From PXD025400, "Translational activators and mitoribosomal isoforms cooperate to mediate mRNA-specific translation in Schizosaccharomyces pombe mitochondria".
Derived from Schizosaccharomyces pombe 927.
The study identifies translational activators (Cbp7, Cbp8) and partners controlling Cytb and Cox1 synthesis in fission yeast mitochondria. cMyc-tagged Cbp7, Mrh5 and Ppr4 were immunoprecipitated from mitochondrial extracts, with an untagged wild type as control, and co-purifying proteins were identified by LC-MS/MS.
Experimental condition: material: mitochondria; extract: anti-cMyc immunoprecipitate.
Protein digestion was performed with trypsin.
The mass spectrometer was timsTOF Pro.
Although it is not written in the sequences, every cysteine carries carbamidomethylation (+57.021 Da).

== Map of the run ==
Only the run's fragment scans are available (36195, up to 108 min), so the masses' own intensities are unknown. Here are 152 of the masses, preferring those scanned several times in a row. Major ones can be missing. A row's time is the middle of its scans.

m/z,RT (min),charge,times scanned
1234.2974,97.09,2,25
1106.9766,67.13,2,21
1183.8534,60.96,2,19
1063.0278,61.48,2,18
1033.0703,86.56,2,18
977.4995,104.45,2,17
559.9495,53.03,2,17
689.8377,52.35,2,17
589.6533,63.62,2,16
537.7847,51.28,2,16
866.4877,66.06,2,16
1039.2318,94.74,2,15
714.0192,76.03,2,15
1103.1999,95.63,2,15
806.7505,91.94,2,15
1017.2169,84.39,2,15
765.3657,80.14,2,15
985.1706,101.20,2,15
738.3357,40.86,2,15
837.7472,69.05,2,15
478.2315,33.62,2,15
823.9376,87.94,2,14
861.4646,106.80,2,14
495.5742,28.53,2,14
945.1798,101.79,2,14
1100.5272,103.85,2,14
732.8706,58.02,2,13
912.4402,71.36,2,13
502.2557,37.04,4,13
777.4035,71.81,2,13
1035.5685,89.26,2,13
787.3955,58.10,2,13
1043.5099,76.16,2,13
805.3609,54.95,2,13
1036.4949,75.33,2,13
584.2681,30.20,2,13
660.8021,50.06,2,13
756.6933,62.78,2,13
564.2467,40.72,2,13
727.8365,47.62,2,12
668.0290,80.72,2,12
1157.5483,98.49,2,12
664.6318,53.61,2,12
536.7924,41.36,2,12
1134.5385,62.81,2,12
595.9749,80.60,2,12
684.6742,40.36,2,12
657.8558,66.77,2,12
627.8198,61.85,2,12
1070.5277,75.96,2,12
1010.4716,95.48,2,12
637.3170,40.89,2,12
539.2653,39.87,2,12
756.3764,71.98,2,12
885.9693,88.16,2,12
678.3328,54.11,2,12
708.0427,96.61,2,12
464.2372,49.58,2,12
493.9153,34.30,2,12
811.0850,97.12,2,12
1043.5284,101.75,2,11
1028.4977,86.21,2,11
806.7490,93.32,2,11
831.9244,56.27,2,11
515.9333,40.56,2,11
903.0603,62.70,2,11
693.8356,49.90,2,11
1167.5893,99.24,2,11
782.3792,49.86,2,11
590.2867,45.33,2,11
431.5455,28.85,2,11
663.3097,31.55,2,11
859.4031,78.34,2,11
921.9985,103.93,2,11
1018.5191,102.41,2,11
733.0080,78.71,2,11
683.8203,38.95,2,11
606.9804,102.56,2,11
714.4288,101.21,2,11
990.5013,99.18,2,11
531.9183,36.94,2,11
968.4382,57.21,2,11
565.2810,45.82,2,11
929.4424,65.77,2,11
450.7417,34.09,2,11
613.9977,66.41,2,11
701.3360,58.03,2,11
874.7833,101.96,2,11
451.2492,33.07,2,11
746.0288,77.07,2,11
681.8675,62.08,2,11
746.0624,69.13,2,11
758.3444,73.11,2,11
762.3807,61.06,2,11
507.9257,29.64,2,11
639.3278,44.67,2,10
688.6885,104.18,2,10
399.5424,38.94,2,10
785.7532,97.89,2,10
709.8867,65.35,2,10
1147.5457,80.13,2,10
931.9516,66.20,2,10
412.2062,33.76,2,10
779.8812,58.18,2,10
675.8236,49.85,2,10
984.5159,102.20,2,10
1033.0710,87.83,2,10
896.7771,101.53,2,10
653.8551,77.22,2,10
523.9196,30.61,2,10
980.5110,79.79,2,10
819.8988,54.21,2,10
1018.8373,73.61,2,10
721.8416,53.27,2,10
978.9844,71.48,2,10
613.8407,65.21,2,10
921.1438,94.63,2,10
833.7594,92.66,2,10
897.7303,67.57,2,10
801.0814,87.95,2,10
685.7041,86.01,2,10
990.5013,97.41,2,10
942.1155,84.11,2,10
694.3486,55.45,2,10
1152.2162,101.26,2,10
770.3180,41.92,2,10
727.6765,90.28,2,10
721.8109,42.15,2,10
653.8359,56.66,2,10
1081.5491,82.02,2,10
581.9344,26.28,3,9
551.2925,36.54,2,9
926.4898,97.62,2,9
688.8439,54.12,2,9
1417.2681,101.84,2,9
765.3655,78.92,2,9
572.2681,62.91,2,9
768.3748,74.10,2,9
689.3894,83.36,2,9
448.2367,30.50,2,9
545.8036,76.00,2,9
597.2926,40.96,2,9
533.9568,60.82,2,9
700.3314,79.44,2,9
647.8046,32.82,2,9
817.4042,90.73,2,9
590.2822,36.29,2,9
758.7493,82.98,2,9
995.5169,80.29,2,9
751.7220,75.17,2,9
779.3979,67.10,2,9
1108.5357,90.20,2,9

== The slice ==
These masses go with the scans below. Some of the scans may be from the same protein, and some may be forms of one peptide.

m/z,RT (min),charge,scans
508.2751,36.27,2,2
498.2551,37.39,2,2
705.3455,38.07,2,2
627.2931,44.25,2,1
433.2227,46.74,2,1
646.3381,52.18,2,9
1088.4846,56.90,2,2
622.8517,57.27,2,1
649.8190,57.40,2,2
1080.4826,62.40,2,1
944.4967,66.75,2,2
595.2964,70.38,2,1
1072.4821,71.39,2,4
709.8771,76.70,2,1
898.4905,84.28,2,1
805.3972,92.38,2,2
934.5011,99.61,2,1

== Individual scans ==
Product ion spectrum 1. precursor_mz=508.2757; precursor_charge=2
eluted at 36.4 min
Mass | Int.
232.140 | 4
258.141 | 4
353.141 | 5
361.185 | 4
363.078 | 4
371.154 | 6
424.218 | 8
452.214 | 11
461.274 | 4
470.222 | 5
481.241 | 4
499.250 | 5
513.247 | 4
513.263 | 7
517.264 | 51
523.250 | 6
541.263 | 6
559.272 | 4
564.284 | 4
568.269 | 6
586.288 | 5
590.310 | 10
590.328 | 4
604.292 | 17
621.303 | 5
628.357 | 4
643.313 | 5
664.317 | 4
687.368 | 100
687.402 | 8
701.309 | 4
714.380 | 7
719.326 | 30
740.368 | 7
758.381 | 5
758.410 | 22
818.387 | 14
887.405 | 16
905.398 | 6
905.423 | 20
Ranking:
1. GSLAPEGSVAK - 0.90
Labelled peaks: 258.141: b3, 371.154: internal-PEGS, 461.274: y5, 470.222: internal-PEGSV, 541.263: internal-PEGSVA, 590.310: y6, 687.368: y7, 758.410: y8

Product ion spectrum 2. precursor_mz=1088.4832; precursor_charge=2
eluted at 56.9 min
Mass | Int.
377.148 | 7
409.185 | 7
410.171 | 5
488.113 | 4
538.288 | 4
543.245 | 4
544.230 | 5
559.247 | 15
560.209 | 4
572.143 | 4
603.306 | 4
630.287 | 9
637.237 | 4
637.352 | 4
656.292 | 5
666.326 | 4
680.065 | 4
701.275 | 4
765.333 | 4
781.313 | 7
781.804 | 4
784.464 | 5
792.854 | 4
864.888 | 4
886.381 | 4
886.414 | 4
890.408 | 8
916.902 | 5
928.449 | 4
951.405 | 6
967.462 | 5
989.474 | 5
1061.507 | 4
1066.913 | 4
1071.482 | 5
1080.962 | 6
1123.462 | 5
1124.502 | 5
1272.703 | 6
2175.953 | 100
Ranking:
1. SQGASQAM[Oxidation]LYATGLNEEDM[Oxidation]K - 0.90
Labelled peaks: 559.247: b6, 630.287: b7, 765.333: y13-NH3^2, 781.313: y6, 864.888: y15-NH3^2, 890.408: b9, 916.902: y16^2, 951.405: y8, 989.474: b10-CH4SO, 1124.502: b11, 2175.953: precursor

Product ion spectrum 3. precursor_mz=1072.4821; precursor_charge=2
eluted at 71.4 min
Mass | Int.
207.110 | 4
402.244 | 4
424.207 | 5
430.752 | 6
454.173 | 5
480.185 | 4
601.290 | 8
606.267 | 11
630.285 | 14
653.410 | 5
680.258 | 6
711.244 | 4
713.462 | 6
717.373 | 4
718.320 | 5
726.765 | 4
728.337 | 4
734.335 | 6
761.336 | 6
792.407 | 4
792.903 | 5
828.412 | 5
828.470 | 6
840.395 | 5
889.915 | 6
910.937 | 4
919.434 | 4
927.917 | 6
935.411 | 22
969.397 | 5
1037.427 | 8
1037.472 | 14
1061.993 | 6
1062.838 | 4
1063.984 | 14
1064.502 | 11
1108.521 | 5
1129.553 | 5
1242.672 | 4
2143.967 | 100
Ranking:
1. SQGASQAMLYATGLNEEDMK - 0.90
Labelled peaks: 630.285: b7, 761.336: b8, 927.917: y17-NH3^2, 935.411: y8, 1037.472: b10, 1063.984: precursor-NH3^2, 1108.521: b11, 2143.967: precursor

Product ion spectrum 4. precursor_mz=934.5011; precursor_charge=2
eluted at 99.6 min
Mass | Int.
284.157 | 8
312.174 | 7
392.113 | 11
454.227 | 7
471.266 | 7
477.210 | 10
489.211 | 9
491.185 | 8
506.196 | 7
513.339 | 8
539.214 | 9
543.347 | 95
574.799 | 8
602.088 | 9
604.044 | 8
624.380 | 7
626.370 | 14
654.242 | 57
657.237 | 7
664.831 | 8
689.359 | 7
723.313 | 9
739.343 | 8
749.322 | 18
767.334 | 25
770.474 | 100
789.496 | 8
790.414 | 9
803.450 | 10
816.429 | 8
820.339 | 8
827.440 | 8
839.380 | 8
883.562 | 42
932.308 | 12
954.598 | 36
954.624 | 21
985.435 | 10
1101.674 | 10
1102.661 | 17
Ranking:
1. YVM[Oxidation]EDLFAIGGIPSVLK - 0.90
Labelled peaks: 392.113: internal-M[Oxidation]ED, 539.214: b4, 543.347: y5, 654.242: b5, 749.322: b6-H2O, 767.334: b6, 770.474: y8, 883.562: y9, 954.598: y10, 985.435: b8, 1101.674: y11

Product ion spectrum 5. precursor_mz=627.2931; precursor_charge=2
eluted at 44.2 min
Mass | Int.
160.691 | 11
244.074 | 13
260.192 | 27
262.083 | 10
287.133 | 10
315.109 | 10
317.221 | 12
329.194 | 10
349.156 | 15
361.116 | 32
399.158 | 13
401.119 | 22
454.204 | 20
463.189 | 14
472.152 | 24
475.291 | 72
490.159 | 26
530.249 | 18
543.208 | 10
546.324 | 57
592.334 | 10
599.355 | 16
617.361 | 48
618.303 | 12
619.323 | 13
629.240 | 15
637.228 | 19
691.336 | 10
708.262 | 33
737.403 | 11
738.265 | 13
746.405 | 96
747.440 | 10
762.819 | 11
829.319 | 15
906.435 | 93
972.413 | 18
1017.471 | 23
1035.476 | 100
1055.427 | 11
Ranking:
1. FAECEAAGSAIK - 0.99
Labelled peaks: 287.133: internal-AAGS, 361.116: internal-AEC, 475.291: y5, 490.159: internal-AECE, 546.324: y6, 599.355: y7-H2O, 617.361: y7, 637.228: b5, 708.262: b6, 746.405: y8, 906.435: y9, 1017.471: y10-H2O, 1035.476: y10

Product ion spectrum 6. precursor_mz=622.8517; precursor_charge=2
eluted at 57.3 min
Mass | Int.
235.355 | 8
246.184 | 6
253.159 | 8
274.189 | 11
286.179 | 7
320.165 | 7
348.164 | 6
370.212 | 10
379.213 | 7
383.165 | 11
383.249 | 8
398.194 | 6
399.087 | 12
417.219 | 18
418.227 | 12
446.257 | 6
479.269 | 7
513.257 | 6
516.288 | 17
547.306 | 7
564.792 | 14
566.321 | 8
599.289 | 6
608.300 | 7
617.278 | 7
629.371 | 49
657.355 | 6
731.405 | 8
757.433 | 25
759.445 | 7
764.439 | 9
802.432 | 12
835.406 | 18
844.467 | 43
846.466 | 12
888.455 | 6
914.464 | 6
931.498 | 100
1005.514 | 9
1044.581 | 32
Ranking:
1. SLISSQIVNQR - 0.99
Labelled peaks: 379.213: y6^2, 417.219: y3, 516.288: y4, 629.371: y5, 757.433: y6, 844.467: y7, 914.464: y8-NH3, 931.498: y8, 1044.581: y9

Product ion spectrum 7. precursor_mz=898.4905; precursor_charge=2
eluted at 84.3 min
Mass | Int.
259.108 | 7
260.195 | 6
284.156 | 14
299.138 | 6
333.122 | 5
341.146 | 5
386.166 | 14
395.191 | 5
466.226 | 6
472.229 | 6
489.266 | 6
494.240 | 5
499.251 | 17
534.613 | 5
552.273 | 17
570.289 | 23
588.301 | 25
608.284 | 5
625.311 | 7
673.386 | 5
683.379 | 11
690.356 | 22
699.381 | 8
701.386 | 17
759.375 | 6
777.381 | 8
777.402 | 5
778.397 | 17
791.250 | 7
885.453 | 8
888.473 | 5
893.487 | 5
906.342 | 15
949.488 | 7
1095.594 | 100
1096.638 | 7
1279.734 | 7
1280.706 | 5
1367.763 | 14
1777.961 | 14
Ranking:
1. TSQSIAIPLWNNPNLK - 0.90
Labelled peaks: 260.195: y2, 299.138: b3-H2O, 386.166: b4-H2O, 499.251: b5-H2O, 570.289: b6-H2O, 588.301: b6, 625.311: internal-PLWNN, 673.386: a7, 683.379: b7-H2O, 699.381: y6, 701.386: b7, 885.453: y7, 1095.594: y9, 1279.734: y11

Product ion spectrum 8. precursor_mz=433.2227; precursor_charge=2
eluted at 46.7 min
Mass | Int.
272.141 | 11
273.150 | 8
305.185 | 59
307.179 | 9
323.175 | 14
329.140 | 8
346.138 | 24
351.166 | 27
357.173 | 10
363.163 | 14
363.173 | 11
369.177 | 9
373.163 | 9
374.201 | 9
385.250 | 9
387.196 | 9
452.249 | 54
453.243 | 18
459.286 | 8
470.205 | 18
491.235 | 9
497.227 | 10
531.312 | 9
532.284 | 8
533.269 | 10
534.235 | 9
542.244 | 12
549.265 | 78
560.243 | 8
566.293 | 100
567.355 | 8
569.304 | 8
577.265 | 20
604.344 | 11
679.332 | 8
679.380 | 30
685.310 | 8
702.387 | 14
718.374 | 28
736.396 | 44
Ranking:
1. EGLNFTGK - 0.90
Labelled peaks: 305.185: y3, 452.249: y4, 549.265: y5-NH3, 566.293: y5, 679.380: y6, 718.374: y7-H2O, 736.396: y7

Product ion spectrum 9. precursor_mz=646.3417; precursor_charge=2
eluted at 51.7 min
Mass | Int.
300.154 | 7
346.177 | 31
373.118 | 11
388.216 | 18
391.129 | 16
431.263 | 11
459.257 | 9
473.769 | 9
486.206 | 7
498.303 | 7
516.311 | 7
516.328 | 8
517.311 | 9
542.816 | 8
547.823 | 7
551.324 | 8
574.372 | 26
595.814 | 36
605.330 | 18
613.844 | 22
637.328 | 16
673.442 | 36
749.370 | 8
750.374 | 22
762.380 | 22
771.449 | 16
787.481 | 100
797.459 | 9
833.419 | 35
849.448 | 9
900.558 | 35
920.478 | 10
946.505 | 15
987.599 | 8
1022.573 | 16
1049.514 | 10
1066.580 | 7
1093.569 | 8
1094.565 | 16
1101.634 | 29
Ranking:
1. TPFIADMKPSGK - 0.99
Labelled peaks: 300.154: internal-IAD, 346.177: b3, 388.216: y4, 431.263: a4, 459.257: b4, 498.303: y5-H2O, 516.311: y5, 595.814: y11^2, 637.328: precursor-H2O^2, 762.380: y7, 833.419: y8, 946.505: y9, 1093.569: y10

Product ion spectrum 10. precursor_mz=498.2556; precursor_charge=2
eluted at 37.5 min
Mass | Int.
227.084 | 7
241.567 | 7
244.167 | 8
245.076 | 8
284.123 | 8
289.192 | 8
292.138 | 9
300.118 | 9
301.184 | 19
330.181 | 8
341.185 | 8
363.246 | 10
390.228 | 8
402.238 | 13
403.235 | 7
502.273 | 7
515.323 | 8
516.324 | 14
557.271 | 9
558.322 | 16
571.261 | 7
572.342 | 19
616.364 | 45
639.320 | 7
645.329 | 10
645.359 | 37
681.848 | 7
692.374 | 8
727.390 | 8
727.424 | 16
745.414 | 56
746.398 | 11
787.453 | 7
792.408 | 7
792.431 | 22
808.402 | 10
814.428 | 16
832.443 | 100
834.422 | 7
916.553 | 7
Ranking:
1. YSETITGPK - 0.99
Labelled peaks: 244.167: y2, 301.184: y3, 402.238: y4, 515.323: y5, 616.364: y6, 727.390: y7-H2O, 745.414: y7, 814.428: y8-H2O, 832.443: y8

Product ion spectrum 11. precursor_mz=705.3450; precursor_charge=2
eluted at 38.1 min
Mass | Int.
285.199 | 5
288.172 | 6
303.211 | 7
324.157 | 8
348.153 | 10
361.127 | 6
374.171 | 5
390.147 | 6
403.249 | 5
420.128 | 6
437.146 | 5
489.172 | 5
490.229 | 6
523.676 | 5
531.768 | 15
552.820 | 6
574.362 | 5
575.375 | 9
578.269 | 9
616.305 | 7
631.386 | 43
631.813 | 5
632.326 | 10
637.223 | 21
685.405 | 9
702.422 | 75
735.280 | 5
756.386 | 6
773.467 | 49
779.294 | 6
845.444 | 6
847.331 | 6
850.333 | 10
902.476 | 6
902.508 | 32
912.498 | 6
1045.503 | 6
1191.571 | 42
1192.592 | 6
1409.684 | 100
Relative to scan 5, the neutral mass is about 156.10 Da heavier. Recurring here: that scan's b5. Moved by the same mass: that scan's y5 to 631.386 (y6 here), y6 to 702.422 (y7 here), y7 to 773.467 (y8 here), y8 to 902.508 (y9 here), y10 to 1191.571 (y11 here).
Ranking:
1. FAECEAAGSAIKR - 0.99
Labelled peaks: 285.199: y2-H2O, 303.211: y2, 348.153: b3, 531.768: y10^2, 574.362: y5, 631.386: y6, 631.813: y12^2, 637.223: b5, 702.422: y7, 773.467: y8, 779.294: b7, 902.508: y9, 1045.503: y10-NH3, 1191.571: y11, 1409.684: precursor

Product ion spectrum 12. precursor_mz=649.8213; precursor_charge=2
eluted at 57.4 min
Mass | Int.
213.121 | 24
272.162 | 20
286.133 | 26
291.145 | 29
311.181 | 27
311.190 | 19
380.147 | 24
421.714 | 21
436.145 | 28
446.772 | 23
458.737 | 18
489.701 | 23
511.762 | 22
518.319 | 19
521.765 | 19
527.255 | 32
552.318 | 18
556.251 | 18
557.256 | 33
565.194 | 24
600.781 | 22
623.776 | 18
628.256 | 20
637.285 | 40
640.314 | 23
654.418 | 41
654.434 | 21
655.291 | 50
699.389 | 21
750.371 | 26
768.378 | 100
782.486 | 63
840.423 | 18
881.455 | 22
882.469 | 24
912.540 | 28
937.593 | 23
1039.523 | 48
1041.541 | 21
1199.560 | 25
Ranking:
1. VCSALLEYESK - 0.99
Labelled peaks: 272.162: internal-SAL, 380.147: internal-YES, 511.762: y9-NH3^2, 637.285: y5-H2O, 655.291: y5, 750.371: y6-H2O, 768.378: y6, 881.455: y7, 1039.523: y9, 1199.560: y10

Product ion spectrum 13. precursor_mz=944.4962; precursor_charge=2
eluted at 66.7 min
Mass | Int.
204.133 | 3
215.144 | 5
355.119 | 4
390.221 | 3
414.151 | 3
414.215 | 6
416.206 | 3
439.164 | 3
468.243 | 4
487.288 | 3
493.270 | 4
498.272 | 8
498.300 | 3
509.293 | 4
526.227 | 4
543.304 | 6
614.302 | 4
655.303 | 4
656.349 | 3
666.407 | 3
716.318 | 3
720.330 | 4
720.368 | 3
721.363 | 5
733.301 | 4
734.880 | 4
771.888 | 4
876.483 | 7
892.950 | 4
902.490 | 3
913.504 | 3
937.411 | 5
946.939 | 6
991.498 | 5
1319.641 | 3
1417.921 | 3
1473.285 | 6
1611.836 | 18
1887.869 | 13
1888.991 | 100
Ranking:
1. YLHAEGLIDGSNITVTGK - 0.90
Labelled peaks: 204.133: y2, 414.215: b3, 487.288: y5-H2O, 614.302: b5, 876.483: y9, 991.498: y10, 1611.836: y16

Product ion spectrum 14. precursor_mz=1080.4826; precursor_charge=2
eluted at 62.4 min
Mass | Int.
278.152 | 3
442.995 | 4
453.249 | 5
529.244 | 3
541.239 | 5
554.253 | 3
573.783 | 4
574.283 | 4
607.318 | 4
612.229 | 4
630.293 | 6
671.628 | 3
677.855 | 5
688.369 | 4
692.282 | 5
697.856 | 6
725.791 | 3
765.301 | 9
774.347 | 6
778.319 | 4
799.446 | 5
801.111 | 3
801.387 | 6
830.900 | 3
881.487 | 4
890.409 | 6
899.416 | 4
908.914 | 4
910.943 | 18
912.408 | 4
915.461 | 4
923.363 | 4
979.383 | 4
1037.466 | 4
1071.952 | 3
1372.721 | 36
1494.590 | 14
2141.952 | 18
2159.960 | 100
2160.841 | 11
Against scan 2, the neutral mass is about 16.00 Da lighter. The peaks in common include scan 2's b7 and b9. Shifted by that mass, divided by the ion's charge: that scan's y6 to 765.301, y16^2 to 908.914.
Ranking:
1. SQGASQAM[Oxidation]LYATGLNEEDMK - 0.90
Labelled peaks: 278.152: y2, 541.239: b6-H2O, 554.253: y10^2, 630.293: b7, 765.301: y6, 890.409: b9, 908.914: y16^2, 1071.952: precursor-NH3^2, 2159.960: precursor

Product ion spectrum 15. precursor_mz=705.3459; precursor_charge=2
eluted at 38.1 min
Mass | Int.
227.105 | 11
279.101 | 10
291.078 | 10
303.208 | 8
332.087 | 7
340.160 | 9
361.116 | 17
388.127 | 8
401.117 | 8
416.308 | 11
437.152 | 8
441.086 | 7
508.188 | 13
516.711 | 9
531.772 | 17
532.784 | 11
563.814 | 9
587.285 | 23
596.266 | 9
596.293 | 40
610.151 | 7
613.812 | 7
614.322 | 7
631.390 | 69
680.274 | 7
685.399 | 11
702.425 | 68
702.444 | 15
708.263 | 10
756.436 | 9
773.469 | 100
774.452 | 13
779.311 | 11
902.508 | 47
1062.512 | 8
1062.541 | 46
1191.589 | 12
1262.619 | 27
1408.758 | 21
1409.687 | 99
Same precursor as scan 11 and at about the same time. Recurring here: scan 11's b7, y6, y7, y8, y9, y10^2 and y11.
Ranking:
1. FAECEAAGSAIKR - 0.99
Labelled peaks: 361.116: internal-AEC, 508.188: b4, 531.772: y10^2, 587.285: y11-H2O^2, 596.293: y11^2, 631.390: y6, 680.274: a6, 685.399: y7-NH3, 702.425: y7, 708.263: b6, 756.436: y8-NH3, 773.469: y8, 779.311: b7, 902.508: y9, 1062.541: y10, 1191.589: y11, 1262.619: y12, 1409.687: precursor

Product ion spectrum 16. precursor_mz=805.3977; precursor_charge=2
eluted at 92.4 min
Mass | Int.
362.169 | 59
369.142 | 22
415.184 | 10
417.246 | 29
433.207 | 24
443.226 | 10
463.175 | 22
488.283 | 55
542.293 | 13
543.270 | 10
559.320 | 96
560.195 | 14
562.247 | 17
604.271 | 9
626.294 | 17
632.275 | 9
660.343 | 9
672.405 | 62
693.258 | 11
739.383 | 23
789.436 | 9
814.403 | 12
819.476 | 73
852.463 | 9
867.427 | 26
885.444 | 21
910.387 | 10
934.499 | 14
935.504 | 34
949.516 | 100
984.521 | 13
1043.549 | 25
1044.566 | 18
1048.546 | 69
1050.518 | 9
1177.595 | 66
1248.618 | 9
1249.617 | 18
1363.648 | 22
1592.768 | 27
Ranking:
1. VFDAENDFIAALER - 0.99
Labelled peaks: 362.169: b3, 417.246: y3, 433.207: b4, 488.283: y4, 542.293: y5-NH3, 559.320: y5, 562.247: b5, 672.405: y6, 819.476: y7, 934.499: y8, 1048.546: y9, 1177.595: y10, 1248.618: y11, 1363.648: y12

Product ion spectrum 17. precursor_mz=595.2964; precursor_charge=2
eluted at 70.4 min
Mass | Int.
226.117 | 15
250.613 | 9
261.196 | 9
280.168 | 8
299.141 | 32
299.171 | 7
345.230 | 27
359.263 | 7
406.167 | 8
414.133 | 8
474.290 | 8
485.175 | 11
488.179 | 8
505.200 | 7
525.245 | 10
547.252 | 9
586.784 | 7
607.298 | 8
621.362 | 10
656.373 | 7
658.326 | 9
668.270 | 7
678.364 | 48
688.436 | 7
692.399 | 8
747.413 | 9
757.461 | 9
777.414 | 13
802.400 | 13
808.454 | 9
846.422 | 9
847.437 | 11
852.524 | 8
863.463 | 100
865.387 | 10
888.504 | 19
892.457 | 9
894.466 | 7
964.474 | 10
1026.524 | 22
Ranking:
1. YYGNAFDVLK - 0.99
Labelled peaks: 299.141: a2, 359.263: y3, 474.290: y4, 586.784: precursor-NH3^2, 621.362: y5, 692.399: y6, 863.463: y8, 1026.524: y9

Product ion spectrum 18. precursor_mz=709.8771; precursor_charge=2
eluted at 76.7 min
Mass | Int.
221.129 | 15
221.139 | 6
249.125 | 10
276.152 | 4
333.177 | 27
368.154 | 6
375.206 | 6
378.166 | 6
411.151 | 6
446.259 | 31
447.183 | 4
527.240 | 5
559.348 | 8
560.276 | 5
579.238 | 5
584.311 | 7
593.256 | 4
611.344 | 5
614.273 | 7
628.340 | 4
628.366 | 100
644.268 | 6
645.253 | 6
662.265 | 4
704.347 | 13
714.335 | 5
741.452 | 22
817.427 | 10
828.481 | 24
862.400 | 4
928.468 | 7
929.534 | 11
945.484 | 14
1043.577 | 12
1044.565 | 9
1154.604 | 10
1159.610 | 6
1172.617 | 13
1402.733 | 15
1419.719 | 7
Ranking:
1. IFNVQIEELDAK - 0.99
Labelled peaks: 333.177: y3, 375.206: b3, 446.259: y4, 584.311: b5-H2O, 704.347: y6, 817.427: y7, 928.468: y8-NH3, 945.484: y8, 1044.565: y9

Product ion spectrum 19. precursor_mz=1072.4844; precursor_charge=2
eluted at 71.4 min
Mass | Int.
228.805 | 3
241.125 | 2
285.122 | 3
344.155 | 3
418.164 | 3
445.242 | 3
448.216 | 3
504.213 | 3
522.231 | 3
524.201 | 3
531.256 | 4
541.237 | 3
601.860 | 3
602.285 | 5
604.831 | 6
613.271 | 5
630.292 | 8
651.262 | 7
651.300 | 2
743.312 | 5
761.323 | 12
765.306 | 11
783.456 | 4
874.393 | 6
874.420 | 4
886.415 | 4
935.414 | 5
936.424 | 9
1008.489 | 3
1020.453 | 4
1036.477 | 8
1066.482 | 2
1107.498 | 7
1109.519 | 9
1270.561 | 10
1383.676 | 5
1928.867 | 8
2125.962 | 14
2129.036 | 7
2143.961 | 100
Same precursor as scan 3 and at about the same time. Shared peaks include that scan's b7, b8 and y8.
Ranking:
1. SQGASQAMLYATGLNEEDMK - 0.99
Labelled peaks: 344.155: b4, 504.213: y4-H2O, 522.231: y4, 541.237: b6-H2O, 602.285: a7, 630.292: b7, 651.262: y5, 743.312: b8-H2O, 761.323: b8, 765.306: y6, 874.420: b9, 935.414: y8, 936.424: y17^2, 1020.453: b10-NH3, 1036.477: y9, 1107.498: y10, 1270.561: y11, 1928.867: y18, 2143.961: precursor

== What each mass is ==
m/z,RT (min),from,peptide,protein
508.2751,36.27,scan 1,GSLAPEGSVAK,SPAC17G8.06c
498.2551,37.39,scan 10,YSETITGPK,SPAC17G8.06c
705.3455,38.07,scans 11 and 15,FAECEAAGSAIKR,SPAC17G8.06c
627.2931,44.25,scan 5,FAECEAAGSAIK,SPAC17G8.06c
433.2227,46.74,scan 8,EGLNFTGK,SPAC17G8.06c
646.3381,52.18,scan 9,TPFIADMKPSGK,SPAC17G8.06c
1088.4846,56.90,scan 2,SQGASQAM[Oxidation]LYATGLNEEDM[Oxidation]K,SPAC17G8.06c
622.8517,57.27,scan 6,SLISSQIVNQR,SPAC12G12.16c
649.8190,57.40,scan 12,VCSALLEYESK,SPAC8F11.04
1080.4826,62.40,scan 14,SQGASQAM[Oxidation]LYATGLNEEDMK,SPAC17G8.06c
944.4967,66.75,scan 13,YLHAEGLIDGSNITVTGK,SPAC17G8.06c
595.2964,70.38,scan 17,YYGNAFDVLK,SPAC12G12.16c
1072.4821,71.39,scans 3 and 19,SQGASQAMLYATGLNEEDMK,SPAC17G8.06c
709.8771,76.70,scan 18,IFNVQIEELDAK,SPAC12G12.16c
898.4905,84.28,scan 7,TSQSIAIPLWNNPNLK,SPAC8F11.04
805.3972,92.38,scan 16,VFDAENDFIAALER,SPAC17G8.06c
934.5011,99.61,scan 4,YVM[Oxidation]EDLFAIGGIPSVLK,SPAC17G8.06c

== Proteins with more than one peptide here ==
- Scans 1, 2, 3, 4, 5, 8, 9, 10, 11, 13, 14, 15, 16 and 19: 10 peptides of Dihydroxy-acid dehydratase, mitochondrial (SPAC17G8.06c, Q10318). These scans cover residues 40-68, 266-278, 338-384, 421-431, 436-443 and 446-459 of its 598 residues.
- Scans 6, 17 and 18: 3 peptides of Uncharacterized protein C12G12.16c (SPAC12G12.16c, Q09708). These scans cover residues 97-107, 394-403 and 466-477 of its 496 residues.
- Scans 7 and 12: 2 peptides of Putative ribosome biogenesis protein C8F11.04 (SPAC8F11.04, Q9UT32). These scans cover residues 16-26 and 243-258 of its 373 residues.